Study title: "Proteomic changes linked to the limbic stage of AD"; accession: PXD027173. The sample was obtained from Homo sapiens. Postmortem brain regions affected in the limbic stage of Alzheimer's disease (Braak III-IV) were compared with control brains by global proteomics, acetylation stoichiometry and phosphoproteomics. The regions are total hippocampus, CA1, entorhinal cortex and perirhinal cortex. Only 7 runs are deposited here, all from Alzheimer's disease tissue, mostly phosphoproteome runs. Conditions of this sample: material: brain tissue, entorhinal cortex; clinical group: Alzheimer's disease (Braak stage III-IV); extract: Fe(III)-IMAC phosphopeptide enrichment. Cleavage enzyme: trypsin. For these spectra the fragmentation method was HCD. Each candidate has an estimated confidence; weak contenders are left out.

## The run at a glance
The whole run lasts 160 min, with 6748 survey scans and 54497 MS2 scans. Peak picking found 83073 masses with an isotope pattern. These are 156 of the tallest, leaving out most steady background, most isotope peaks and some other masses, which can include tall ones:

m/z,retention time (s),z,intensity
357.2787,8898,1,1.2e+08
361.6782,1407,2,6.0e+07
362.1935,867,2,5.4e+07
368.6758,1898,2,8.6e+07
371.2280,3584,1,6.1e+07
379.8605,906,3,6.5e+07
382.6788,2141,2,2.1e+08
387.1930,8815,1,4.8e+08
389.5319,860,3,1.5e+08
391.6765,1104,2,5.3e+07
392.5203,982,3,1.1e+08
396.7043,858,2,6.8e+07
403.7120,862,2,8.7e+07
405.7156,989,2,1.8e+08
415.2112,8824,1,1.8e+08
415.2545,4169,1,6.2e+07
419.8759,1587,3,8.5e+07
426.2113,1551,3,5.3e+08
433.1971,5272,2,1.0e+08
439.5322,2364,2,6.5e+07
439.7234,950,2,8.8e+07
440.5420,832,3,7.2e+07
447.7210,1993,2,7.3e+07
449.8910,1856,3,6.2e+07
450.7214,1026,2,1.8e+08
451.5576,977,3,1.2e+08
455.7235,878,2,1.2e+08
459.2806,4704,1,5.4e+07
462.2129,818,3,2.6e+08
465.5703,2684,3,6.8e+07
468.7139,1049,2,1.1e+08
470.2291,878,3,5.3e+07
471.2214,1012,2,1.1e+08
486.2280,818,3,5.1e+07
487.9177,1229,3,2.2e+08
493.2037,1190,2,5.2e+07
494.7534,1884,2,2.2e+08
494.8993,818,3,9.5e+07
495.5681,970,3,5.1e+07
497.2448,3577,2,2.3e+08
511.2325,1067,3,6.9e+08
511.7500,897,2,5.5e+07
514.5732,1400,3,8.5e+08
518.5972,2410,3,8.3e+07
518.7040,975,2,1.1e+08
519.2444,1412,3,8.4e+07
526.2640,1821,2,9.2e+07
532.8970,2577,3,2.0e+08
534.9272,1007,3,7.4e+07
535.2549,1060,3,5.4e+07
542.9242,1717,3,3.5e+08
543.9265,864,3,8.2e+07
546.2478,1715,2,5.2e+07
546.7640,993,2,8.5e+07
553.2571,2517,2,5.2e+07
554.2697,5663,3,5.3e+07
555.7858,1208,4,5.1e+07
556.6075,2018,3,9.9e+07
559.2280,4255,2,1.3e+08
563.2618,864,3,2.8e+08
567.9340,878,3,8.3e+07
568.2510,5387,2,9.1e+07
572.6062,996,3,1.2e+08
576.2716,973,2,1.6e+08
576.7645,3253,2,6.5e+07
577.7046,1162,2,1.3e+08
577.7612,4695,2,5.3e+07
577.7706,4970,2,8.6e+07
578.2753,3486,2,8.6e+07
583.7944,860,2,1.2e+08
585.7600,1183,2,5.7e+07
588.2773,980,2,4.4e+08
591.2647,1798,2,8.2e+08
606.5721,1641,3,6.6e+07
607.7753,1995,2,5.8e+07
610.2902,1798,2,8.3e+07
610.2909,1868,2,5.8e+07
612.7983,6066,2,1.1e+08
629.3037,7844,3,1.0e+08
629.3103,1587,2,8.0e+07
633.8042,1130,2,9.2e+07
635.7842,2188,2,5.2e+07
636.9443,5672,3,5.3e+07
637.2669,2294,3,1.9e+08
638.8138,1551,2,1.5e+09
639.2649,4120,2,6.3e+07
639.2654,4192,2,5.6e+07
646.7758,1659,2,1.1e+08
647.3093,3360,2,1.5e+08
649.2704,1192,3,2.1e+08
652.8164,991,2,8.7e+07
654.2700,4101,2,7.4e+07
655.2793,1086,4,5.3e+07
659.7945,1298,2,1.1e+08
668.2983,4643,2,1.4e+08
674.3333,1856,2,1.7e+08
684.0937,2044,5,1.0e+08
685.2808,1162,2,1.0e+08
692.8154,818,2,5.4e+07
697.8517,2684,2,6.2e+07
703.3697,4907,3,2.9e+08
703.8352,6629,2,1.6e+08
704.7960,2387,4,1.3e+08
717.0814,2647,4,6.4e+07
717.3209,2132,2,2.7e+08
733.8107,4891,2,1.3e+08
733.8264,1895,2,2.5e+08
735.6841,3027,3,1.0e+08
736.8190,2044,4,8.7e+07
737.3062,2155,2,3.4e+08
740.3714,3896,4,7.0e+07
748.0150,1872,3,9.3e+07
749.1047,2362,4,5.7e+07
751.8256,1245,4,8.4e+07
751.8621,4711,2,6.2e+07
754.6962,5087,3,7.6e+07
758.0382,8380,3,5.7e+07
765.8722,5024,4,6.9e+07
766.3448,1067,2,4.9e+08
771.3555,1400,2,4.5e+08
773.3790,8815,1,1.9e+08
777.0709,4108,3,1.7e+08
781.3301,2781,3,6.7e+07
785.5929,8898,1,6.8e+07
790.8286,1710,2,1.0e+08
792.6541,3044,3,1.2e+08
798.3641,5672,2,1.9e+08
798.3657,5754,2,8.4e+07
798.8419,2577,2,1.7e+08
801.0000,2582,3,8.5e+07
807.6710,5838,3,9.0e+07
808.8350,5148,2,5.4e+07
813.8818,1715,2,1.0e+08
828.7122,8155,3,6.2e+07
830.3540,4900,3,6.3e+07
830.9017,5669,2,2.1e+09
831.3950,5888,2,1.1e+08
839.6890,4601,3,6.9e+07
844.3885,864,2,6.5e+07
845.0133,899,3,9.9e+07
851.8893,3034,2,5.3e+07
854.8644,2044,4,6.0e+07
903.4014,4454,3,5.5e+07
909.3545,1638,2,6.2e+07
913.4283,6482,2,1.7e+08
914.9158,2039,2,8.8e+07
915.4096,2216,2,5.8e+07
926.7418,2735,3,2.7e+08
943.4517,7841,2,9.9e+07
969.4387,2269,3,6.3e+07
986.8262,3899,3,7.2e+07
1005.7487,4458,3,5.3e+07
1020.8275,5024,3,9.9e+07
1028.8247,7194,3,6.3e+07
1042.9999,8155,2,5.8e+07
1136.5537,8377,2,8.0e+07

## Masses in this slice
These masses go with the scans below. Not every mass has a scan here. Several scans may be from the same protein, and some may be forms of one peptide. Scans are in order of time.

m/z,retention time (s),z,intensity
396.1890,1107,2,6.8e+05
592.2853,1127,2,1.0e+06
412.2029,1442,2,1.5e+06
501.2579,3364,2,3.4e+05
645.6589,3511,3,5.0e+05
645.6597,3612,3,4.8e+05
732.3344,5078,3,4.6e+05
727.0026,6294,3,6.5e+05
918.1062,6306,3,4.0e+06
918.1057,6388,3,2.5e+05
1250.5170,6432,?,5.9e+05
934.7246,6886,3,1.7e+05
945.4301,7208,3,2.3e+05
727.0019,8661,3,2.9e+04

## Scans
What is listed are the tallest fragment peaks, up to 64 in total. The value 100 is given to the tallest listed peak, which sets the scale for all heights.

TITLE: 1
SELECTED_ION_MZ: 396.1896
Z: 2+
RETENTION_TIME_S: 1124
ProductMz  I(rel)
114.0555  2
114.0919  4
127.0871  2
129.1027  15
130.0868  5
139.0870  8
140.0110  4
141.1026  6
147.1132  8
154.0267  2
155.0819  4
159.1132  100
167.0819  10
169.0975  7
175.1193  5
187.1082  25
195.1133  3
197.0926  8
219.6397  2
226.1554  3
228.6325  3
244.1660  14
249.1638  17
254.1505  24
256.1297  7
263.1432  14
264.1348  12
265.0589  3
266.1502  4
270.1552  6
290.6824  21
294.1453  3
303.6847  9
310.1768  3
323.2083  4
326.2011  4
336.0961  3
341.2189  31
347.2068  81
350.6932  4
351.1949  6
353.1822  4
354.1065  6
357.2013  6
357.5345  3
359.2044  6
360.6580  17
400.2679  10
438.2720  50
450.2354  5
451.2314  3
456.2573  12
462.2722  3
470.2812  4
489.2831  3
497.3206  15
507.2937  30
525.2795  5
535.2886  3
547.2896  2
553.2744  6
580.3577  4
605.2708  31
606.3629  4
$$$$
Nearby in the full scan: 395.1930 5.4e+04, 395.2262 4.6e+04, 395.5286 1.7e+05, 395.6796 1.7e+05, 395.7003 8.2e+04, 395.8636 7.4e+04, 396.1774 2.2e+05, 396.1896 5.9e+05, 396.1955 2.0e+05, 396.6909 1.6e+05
Candidate: SVS(ph)PPPK (high)
From: Serine/arginine-rich splicing factor 6 (SRSF6, Q13247)
Fragment ions:
129.1027 y1-H2O
130.0868 y1-NH3
147.1132 y1
159.1132 a2
169.0975 b2-H2O
187.1082 b2
195.1133 internal PP
219.6397 y4++
226.1554 y2-H2O
244.1660 y2
254.1505 y5-H3PO4++
256.1297 b3-H3PO4
265.0589 internal S(ph)P
303.6847 y6-H3PO4++
323.2083 y3-H2O
336.0961 b3-H2O
341.2189 y3
353.1822 b4-H3PO4
354.1065 b3
438.2720 y4
450.2354 b5-H3PO4
507.2937 y5-H3PO4
547.2896 b6-H3PO4
605.2708 y5
606.3629 y6-H3PO4

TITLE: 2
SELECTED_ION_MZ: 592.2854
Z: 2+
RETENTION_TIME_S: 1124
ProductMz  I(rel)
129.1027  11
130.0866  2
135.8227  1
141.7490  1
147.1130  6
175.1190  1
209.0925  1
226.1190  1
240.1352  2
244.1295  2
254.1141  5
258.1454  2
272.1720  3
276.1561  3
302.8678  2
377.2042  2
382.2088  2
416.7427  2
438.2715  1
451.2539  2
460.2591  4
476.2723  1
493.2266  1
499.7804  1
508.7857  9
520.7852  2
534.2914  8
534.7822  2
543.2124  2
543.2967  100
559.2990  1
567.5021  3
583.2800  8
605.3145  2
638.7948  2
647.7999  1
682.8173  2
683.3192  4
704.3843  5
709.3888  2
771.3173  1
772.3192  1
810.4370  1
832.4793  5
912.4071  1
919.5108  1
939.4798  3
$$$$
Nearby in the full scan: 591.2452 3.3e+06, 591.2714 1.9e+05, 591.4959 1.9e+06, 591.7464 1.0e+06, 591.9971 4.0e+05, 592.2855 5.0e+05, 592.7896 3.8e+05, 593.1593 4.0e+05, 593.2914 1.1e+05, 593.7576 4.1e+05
Candidate: S(ph)PSKVEVTEK (high)
From: Phospholipid transfer protein C2CD2L (C2CD2L, O14523)
Fragment ions:
129.1027 y1-H2O
130.0866 y1-NH3
147.1130 y1
254.1141 b3-H3PO4
258.1454 y2-H2O
276.1561 y2
377.2042 y3
382.2088 b4-H3PO4
416.7427 y7++
451.2539 y8-H2O++
460.2591 y8++
476.2723 y4
499.7804 y9-H2O++
508.7857 y9++
543.2967 precursor-H3PO4++
583.2800 precursor-H2O++
605.3145 y5
704.3843 y6
709.3888 b7-H3PO4
810.4370 b8-H3PO4
832.4793 y7
919.5108 y8
939.4798 b9-H3PO4

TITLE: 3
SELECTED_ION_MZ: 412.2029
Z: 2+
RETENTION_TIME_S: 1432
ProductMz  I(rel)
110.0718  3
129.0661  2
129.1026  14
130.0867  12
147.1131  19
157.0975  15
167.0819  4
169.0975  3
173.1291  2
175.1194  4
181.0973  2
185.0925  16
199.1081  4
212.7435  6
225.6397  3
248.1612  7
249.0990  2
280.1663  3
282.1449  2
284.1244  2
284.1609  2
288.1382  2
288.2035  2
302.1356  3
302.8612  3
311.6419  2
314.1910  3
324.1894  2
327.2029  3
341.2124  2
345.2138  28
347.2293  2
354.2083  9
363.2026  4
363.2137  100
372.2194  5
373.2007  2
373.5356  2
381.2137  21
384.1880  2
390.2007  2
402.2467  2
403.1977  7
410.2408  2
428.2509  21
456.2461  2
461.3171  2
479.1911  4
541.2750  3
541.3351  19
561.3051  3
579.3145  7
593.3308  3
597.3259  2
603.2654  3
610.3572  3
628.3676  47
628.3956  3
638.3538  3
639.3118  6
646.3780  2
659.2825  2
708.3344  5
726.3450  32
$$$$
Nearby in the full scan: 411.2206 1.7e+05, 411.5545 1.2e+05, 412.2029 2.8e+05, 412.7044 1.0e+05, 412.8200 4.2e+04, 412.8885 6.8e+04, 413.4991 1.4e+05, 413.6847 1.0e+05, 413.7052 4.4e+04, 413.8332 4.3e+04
Candidate: PSIT(ph)PTK (high)
From: Phospholipid transfer protein C2CD2L (C2CD2L, O14523)
Fragment ions:
129.1026 y1-H2O
130.0867 y1-NH3
147.1131 y1
157.0975 a2
167.0819 b2-H2O
181.0973 internal PT-H2O
185.0925 b2
199.1081 internal PT
248.1612 y2
280.1663 b3-H2O
327.2029 y3-H2O
345.2138 y3
363.2137 precursor-H3PO4++
381.2137 b4-H3PO4
403.1977 precursor-H2O++
428.2509 y4-H3PO4
479.1911 b4
541.3351 y5-H3PO4
579.3145 b6-H3PO4
628.3676 y6-H3PO4
639.3118 y5
659.2825 b6-H2O
708.3344 y6-H2O
726.3450 y6

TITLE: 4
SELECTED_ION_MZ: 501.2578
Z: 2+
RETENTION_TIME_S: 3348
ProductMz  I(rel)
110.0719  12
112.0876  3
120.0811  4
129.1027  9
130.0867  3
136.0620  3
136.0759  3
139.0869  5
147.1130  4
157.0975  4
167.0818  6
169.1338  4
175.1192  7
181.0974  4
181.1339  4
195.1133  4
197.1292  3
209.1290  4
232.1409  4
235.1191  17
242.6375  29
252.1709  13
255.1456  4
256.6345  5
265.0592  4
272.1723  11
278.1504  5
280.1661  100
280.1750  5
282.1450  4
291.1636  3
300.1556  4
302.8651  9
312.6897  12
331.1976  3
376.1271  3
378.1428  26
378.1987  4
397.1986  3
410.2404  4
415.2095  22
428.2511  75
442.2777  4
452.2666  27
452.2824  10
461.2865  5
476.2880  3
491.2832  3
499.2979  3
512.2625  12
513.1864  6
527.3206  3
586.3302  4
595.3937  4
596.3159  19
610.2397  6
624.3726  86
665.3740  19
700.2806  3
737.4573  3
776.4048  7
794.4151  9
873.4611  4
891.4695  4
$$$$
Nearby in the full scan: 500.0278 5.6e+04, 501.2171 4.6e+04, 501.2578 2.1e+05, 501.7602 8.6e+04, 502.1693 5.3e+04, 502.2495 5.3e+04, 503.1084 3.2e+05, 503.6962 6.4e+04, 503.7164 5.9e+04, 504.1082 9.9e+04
Candidate: S(ph)PLPVPPSK (high)
From: Serine/arginine-rich splicing factor 6 (SRSF6, Q13247)
Fragment ions:
129.1027 y1-H2O
130.0867 y1-NH3
147.1130 y1
167.0818 b2-H3PO4
169.1338 internal PV-CO
195.1133 internal PP
197.1292 internal PV
265.0592 b2
280.1661 b3-H3PO4
282.1450 internal PPS
312.6897 y6++
331.1976 y3
378.1428 b3
410.2404 y4-H2O
428.2511 y4
452.2666 precursor-H3PO4++
476.2880 b5-H3PO4
527.3206 y5
624.3726 y6
737.4573 y7

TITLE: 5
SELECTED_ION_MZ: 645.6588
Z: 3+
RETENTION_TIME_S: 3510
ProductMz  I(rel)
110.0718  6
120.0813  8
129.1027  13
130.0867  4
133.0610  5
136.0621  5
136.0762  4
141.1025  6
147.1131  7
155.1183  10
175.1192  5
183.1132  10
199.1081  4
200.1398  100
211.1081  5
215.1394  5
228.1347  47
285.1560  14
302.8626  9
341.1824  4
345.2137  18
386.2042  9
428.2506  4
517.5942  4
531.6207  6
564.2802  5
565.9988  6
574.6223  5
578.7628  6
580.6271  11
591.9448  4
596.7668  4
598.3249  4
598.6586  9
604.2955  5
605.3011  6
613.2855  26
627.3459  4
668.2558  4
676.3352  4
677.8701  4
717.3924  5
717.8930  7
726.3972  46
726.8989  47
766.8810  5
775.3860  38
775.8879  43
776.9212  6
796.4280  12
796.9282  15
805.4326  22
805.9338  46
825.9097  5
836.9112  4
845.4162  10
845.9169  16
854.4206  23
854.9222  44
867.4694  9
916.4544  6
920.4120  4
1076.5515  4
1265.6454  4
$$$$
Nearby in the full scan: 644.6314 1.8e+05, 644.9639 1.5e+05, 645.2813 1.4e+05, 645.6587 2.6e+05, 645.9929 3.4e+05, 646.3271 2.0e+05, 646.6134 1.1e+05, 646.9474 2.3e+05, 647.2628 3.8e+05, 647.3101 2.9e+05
Candidate: NLGTPTSSTPRPSIT(ph)PTK (fairly high); else NLGTPTSSTPRPS(ph)ITPTK (very low)
From: Phospholipid transfer protein C2CD2L (C2CD2L, O14523)
Fragment ions for the leading candidate:
129.1027 y1-H2O
130.0867 y1-NH3
147.1131 y1
199.1081 internal TP
200.1398 a2
211.1081 b2-NH3
228.1347 b2
285.1560 b3
345.2137 y3
386.2042 b4
428.2506 y4-H3PO4
627.3459 y12-H3PO4++
676.3352 y12++
677.8701 y13-H3PO4++
726.3972 y14-H3PO4++
726.8989 y14-H3PO4++ M+1
775.3860 y14++
775.8879 y14++ M+1
776.9212 y15-H3PO4++
805.4326 y16-H3PO4++
825.9097 y15++
845.4162 y16-H2O++
845.9169 y16-H2O++ M+1
854.4206 y16++
854.9222 y16++ M+1
1076.5515 y9

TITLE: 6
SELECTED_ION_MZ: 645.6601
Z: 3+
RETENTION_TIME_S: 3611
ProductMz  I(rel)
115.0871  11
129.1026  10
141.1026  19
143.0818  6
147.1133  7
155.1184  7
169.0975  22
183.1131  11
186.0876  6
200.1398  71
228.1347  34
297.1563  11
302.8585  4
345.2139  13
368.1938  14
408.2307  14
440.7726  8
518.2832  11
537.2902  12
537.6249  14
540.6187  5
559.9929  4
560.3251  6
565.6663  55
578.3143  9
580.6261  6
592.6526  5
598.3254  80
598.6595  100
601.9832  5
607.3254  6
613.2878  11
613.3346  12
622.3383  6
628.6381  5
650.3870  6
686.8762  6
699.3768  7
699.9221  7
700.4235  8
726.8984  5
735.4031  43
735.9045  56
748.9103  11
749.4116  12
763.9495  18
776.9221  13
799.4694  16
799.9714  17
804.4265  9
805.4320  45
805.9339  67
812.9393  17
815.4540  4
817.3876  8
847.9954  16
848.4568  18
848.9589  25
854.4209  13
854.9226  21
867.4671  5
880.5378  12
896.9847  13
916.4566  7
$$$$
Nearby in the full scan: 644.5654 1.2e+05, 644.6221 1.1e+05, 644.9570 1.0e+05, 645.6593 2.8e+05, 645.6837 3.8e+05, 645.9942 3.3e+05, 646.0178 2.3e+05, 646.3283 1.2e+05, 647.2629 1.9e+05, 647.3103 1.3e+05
Same precursor as scan 5, but 2 min later. A modification may sit on another residue here, which would move the fragments between the two sites. Shared peaks include scan 5's b2, y1, y3 and y16++.
Candidate: NLGT(ph)PTSSTPRPSITPTK (fairly high)
From: Phospholipid transfer protein C2CD2L (C2CD2L, O14523)
Fragment ions:
129.1026 y1-H2O
147.1133 y1
200.1398 a2
228.1347 b2
345.2139 y3
368.1938 b4-H3PO4
686.8762 y13++
735.4031 y14++
735.9045 y14++ M+1
776.9221 y15-H3PO4++
805.4320 y16-H3PO4++
805.9339 y16-H3PO4++ M+1
854.4209 y16++
854.9226 y16++ M+1

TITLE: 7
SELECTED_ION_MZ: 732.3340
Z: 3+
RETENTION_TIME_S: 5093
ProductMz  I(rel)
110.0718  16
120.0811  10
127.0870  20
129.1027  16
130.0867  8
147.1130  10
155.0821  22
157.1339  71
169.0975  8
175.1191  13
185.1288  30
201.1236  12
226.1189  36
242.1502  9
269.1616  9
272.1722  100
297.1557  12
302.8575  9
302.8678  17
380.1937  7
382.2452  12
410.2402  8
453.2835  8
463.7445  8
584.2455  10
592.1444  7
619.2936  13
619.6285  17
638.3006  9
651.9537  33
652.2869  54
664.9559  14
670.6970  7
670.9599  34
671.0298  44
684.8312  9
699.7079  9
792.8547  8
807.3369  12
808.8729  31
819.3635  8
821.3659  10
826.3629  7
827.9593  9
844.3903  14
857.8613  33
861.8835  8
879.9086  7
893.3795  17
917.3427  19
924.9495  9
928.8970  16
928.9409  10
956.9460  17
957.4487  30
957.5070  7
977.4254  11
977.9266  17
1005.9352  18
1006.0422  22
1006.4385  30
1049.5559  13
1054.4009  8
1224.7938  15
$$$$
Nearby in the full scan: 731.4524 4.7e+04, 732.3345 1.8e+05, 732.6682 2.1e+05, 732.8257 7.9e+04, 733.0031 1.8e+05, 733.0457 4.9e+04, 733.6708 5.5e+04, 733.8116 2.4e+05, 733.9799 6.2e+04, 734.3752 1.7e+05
Candidate: ALGPAATM(ox)AVELHYEEGS(ph)PR (high)
From: Phospholipid transfer protein C2CD2L (C2CD2L, O14523)
Fragment ions:
110.0718 immonium H
127.0870 internal GP-CO
155.0821 internal GP
157.1339 a2
169.0975 internal PA
175.1191 y1
185.1288 b2
226.1189 internal GPA
242.1502 b3
272.1722 y2
297.1557 internal GPAA
380.1937 internal ELH
382.2452 a5
410.2402 b5
584.2455 y9++
651.9537 y17+++
652.2869 y17+++ M+1
670.9599 y18+++
684.8312 y12-H3PO4++
807.3369 y13++
808.8729 y14-H3PO4++
819.3635 y7-H3PO4
844.3903 y15-H3PO4++
857.8613 y14++
879.9086 y16-H3PO4++
893.3795 y15++
917.3427 y7
928.8970 y16++
956.9460 y18-H3PO4++
957.4487 y18-H3PO4++ M+1
977.4254 y17++
977.9266 y17++ M+1
1005.9352 y18++
1006.4385 y18++ M+1
1054.4009 y8

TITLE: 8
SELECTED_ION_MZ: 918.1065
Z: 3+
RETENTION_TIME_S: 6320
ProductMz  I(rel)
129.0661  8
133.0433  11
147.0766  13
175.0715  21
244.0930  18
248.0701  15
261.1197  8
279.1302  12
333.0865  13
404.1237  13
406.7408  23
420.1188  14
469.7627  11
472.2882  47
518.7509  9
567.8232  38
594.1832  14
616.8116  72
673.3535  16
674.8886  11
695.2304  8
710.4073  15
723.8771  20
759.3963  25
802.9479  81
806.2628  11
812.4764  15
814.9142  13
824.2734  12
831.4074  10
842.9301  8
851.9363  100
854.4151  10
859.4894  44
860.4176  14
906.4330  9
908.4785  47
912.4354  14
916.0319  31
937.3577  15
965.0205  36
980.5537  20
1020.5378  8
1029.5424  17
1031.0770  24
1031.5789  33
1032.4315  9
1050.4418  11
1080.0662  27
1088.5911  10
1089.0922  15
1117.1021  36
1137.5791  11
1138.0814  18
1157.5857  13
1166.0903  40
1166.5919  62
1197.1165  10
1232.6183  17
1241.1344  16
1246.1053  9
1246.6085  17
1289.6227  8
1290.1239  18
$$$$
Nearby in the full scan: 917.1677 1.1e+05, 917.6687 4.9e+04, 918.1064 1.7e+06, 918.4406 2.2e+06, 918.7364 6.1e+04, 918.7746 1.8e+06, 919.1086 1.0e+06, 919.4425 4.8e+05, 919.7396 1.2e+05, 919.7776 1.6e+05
Candidate: SSSC(cam)GDTELLGQATLPVGS(ph)PSRPLSR (high)
From: Phospholipid transfer protein C2CD2L (C2CD2L, O14523)
Fragment ions:
133.0433 immonium C(cam)
147.0766 a2
175.0715 b2
244.0930 b3-H2O
248.0701 internal SC(cam)
333.0865 internal C(cam)GD
404.1237 b4-H2O
406.7408 y7++
420.1188 internal SC(cam)GD
469.7627 y9-H3PO4++
472.2882 y4
518.7509 y9++
567.8232 y11-H3PO4++
594.1832 b6
616.8116 y11++
673.3535 y12++
674.8886 y13-H3PO4++
695.2304 b7
710.4073 y14-H3PO4++
723.8771 y13++
759.3963 y14++
802.9479 y16-H3PO4++
806.2628 b8-H2O
812.4764 y7
814.9142 y15-NH3++
824.2734 b8
842.9301 y16-H2O++
851.9363 y16++
859.4894 y17-H3PO4++
908.4785 y17++
912.4354 precursor-NH3+++
916.0319 y18-H3PO4++
937.3577 b9
965.0205 y18++
980.5537 y19-H3PO4++
1020.5378 y19-H2O++
1029.5424 y19++
1031.0770 y20-H3PO4++
1031.5789 y20-H3PO4++ M+1
1032.4315 b10-H2O
1050.4418 b10
1080.0662 y20++
1088.5911 y21-H3PO4++
1089.0922 y21-H3PO4++ M+1
1117.1021 y22-H3PO4++
1137.5791 y21++
1138.0814 y21++ M+1
1157.5857 y22-NH3++
1166.0903 y22++
1166.5919 y22++ M+1
1197.1165 y23-H3PO4++
1232.6183 y11
1246.1053 y23++
1246.6085 y23++ M+1
1289.6227 y24++
1290.1239 y24++ M+1

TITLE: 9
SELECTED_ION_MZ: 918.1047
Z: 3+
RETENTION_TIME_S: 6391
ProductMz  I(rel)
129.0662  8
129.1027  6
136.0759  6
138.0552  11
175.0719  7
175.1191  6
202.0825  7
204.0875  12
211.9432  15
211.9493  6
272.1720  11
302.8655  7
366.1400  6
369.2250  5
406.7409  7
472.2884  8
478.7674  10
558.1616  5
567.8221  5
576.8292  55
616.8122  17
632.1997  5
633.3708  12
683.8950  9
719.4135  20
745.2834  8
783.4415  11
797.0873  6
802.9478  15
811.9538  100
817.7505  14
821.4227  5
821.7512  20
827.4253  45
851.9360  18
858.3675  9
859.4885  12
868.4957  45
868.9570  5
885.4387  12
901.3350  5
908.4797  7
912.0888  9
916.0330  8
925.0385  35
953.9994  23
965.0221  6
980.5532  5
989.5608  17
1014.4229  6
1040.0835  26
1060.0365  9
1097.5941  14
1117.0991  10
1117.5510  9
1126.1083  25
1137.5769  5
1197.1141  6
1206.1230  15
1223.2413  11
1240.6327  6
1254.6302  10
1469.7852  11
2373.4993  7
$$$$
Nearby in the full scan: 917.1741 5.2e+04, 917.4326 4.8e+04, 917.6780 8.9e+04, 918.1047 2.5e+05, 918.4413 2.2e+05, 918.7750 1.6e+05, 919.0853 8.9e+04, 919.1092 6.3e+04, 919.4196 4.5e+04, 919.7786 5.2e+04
The same precursor as scan 8. A modification may sit on another residue here, which would move the fragments between the two sites. The peaks in common include scan 8's b2, y4 and y7++.
Candidate: SSS(ph)C(cam)GDTELLGQATLPVGSPSRPLSR (fairly high)
From: Phospholipid transfer protein C2CD2L (C2CD2L, O14523)
Fragment ions:
175.0719 b2
175.1191 y1
406.7409 y7++
472.2884 y4
478.7674 y9++
567.8221 y11-H2O++
576.8292 y11++
633.3708 y12++
683.8950 y13++
719.4135 y14++
783.4415 y15++
802.9478 y16-H2O++
811.9538 y16++
859.4885 y17-H2O++
868.4957 y17++
885.4387 precursor-H3PO4+++
916.0330 y18-H2O++
925.0385 y18++
980.5532 y19-H2O++
989.5608 y19++
1040.0835 y20++
1097.5941 y21++
1117.0991 y22-H2O++
1126.1083 y22++
1206.1230 y23++

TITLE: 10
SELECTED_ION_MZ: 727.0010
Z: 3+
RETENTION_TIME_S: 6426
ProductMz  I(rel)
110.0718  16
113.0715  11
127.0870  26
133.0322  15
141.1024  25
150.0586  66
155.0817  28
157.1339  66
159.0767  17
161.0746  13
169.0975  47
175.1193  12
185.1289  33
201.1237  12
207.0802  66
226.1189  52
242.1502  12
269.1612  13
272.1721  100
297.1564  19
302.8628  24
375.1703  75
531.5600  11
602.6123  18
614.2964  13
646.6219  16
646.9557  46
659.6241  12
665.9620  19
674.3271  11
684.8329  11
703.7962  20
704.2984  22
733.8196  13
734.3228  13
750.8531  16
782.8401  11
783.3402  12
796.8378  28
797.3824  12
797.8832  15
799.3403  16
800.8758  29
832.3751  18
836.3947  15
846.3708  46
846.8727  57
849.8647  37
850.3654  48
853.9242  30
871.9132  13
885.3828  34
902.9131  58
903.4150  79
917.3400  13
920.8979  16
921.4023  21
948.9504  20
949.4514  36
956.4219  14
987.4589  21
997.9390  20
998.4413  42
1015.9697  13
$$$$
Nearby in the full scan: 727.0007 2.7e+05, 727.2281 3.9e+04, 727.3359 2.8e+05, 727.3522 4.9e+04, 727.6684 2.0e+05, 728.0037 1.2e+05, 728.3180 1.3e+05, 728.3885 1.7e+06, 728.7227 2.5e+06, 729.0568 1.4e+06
Relative to scan 7, this peptide measures about 16.00 Da lighter. Shared peaks include that scan's b2, b3, y1, y2 and y7. Moved by the same mass, divided by the ion's charge: that scan's y13++ to 799.3403, y14++ to 849.8647, y15++ to 885.3828, y16++ to 920.8979, y17+++ to 646.6219.
Candidate: ALGPAATMAVELHYEEGS(ph)PR (high)
From: Phospholipid transfer protein C2CD2L (C2CD2L, O14523)
Fragment ions:
110.0718 immonium H
157.1339 a2
175.1193 y1
185.1289 b2
226.1189 internal GPA
242.1502 b3
272.1721 y2
297.1564 internal GPAA
375.1703 internal AATM
646.6219 y17+++
684.8329 y12-H3PO4++
733.8196 y12++
734.3228 y12++ M+1
799.3403 y13++
800.8758 y14-H3PO4++
836.3947 y15-H3PO4++
849.8647 y14++
850.3654 y14++ M+1
871.9132 y16-H3PO4++
885.3828 y15++
917.3400 y7
920.8979 y16++
921.4023 y16++ M+1
948.9504 y18-H3PO4++
949.4514 y18-H3PO4++ M+1
956.4219 y8-H3PO4
997.9390 y18++
998.4413 y18++ M+1

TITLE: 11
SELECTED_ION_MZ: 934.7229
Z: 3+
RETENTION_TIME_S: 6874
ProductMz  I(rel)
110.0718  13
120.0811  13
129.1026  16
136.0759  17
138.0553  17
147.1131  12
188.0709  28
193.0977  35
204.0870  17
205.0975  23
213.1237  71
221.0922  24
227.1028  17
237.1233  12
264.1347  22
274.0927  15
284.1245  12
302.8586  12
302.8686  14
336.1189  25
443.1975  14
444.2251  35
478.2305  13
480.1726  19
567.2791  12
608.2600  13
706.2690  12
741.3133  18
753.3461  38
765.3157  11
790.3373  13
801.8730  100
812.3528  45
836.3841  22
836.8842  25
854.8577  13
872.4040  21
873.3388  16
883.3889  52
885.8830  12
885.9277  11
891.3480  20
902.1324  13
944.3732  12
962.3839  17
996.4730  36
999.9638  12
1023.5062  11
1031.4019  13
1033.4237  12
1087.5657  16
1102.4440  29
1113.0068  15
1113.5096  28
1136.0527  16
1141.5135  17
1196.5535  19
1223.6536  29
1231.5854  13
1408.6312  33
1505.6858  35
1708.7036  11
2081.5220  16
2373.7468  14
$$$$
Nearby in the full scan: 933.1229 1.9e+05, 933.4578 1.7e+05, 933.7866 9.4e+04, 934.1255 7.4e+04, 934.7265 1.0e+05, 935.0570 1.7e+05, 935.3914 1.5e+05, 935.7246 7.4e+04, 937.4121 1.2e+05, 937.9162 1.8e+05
Candidate: GYDSGPEGGAAAS(ph)PPPDAELAAC(cam)HPAAW (high)
From: Proline-rich protein 36 (PRR36, Q9H6K5)
Fragment ions:
110.0718 immonium H
136.0759 immonium Y
193.0977 a2
205.0975 y1
221.0922 b2
227.1028 internal PE
284.1245 internal GPE
336.1189 b3
444.2251 y4
478.2305 internal PPPDA
480.1726 b5
706.2690 b7
741.3133 y6
753.3461 y14++
801.8730 y15++
812.3528 y7
836.3841 y16-H3PO4++
836.8842 y16-H3PO4++ M+1
873.3388 b10-H2O
883.3889 y8
891.3480 b10
944.3732 b11-H2O
962.3839 b11
996.4730 y9
999.9638 y21-H3PO4++
1033.4237 b12
1102.4440 b13-H3PO4
1113.0068 y23-H3PO4++
1113.5096 y23-H3PO4++ M+1
1141.5135 y24-H3PO4++
1196.5535 y11
1408.6312 y13
1505.6858 y14
1708.7036 b19-H3PO4

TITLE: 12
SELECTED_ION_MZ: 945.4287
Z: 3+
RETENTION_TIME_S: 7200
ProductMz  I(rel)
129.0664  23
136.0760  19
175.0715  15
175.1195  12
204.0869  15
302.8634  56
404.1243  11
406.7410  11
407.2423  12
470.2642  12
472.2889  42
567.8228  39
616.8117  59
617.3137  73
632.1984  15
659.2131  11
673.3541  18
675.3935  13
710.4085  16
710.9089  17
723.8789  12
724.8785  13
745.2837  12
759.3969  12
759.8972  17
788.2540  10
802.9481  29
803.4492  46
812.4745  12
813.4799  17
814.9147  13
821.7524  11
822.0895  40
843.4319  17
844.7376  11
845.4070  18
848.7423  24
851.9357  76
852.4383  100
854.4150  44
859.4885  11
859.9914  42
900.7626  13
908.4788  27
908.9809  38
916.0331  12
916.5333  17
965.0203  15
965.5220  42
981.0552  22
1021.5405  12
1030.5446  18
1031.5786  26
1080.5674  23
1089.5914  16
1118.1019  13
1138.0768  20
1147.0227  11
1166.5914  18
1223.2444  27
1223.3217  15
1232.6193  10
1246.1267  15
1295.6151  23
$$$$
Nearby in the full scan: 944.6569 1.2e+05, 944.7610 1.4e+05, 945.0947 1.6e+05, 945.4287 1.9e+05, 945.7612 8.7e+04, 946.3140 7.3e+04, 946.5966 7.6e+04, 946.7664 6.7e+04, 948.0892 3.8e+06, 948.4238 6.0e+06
Candidate: SSS(ph)C(cam)GDTELLGQATLPVGS(ph)PSRPLSR picked at isotope +2 (medium); else SSSC(cam)GDT(ph)ELLGQATLPVGS(ph)PSRPLSR picked at isotope +2 (very low); else S(ph)SSC(cam)GDTELLGQATLPVGS(ph)PSRPLSR picked at isotope +2 (very low); else SS(ph)SC(cam)GDTELLGQATLPVGS(ph)PSRPLSR picked at isotope +2 (very low)
From: Phospholipid transfer protein C2CD2L (C2CD2L, O14523)
Fragment ions for the leading candidate:
175.0715 b2
175.1195 y1
404.1243 b4-H3PO4
406.7410 y7++
407.2423 y7++ M+1
472.2889 y4
567.8228 y11-H3PO4++
616.8117 y11++
617.3137 y11++ M+1
673.3541 y12++
710.4085 y14-H3PO4++
710.9089 y14-H3PO4++ M+1
723.8789 y13++
759.3969 y14++
759.8972 y14++ M+1
802.9481 y16-H3PO4++
803.4492 y16-H3PO4++ M+1
812.4745 y7
813.4799 y7 M+1
814.9147 y15-NH3++
851.9357 y16++
852.4383 y16++ M+1
859.4885 y17-H3PO4++
859.9914 y17-H3PO4++ M+1
908.4788 y17++
908.9809 y17++ M+1
916.0331 y18-H3PO4++
916.5333 y18-H3PO4++ M+1
965.0203 y18++
965.5220 y18++ M+1
1232.6193 y11

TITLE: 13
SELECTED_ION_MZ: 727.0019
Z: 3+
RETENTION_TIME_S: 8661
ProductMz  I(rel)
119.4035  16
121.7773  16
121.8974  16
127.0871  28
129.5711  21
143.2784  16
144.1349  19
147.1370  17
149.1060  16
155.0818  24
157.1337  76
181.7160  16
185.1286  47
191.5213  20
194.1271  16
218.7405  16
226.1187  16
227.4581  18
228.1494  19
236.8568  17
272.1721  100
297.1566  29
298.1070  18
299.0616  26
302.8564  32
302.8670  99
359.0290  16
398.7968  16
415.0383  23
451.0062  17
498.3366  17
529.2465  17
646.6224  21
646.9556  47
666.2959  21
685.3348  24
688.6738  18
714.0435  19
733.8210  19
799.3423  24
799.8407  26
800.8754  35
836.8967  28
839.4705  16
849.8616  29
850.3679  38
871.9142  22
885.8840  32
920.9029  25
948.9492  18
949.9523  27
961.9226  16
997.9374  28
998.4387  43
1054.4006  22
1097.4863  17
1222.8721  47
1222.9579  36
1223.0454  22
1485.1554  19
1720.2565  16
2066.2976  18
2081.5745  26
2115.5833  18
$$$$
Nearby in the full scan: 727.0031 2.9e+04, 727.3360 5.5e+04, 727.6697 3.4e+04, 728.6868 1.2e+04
Same precursor as scan 10, but 37 min later. Recurring here: that scan's b2, y2, y12++, y13++, y14++, y16++, y17+++ and y18++.
Candidate: ALGPAATMAVELHYEEGS(ph)PR (fairly high)
From: Phospholipid transfer protein C2CD2L (C2CD2L, O14523)
Fragment ions:
157.1337 a2
185.1286 b2
226.1187 internal GPA
272.1721 y2
297.1566 internal GPAA
646.6224 y17+++
646.9556 y17+++ M+1
733.8210 y12++
799.3423 y13++
799.8407 y13++ M+1
800.8754 y14-H3PO4++
849.8616 y14++
850.3679 y14++ M+1
871.9142 y16-H3PO4++
920.9029 y16++
948.9492 y18-H3PO4++
997.9374 y18++
998.4387 y18++ M+1
1054.4006 y8

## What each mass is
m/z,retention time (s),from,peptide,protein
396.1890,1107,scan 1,SVS(ph)PPPK,SRSF6
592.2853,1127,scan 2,S(ph)PSKVEVTEK,C2CD2L
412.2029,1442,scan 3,PSIT(ph)PTK,C2CD2L
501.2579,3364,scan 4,S(ph)PLPVPPSK,SRSF6
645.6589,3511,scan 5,NLGTPTSSTPRPSIT(ph)PTK (site uncertain),C2CD2L
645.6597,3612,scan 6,NLGT(ph)PTSSTPRPSITPTK,C2CD2L
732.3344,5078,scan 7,ALGPAATM(ox)AVELHYEEGS(ph)PR,C2CD2L
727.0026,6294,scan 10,ALGPAATMAVELHYEEGS(ph)PR,C2CD2L
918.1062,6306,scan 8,SSSC(cam)GDTELLGQATLPVGS(ph)PSRPLSR,C2CD2L
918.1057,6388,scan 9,SSS(ph)C(cam)GDTELLGQATLPVGSPSRPLSR,C2CD2L
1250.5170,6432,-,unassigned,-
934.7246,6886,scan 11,GYDSGPEGGAAAS(ph)PPPDAELAAC(cam)HPAAW,PRR36
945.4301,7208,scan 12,SSS(ph)C(cam)GDTELLGQATLPVGS(ph)PSRPLSR picked at isotope +2 (site uncertain),C2CD2L
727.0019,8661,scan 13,ALGPAATMAVELHYEEGS(ph)PR,C2CD2L

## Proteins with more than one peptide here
- Scans 1 and 4: 2 peptides of Serine/arginine-rich splicing factor 6 (SRSF6, Q13247). These scans cover residues 303-311 and 314-320 of its 344 residues.
- Scans 2, 3, 5, 6, 7, 8, 9, 10, 12 and 13: 5 peptides of Phospholipid transfer protein C2CD2L (C2CD2L, O14523). These scans cover residues 356-381, 394-431 and 468-477 of its 706 residues.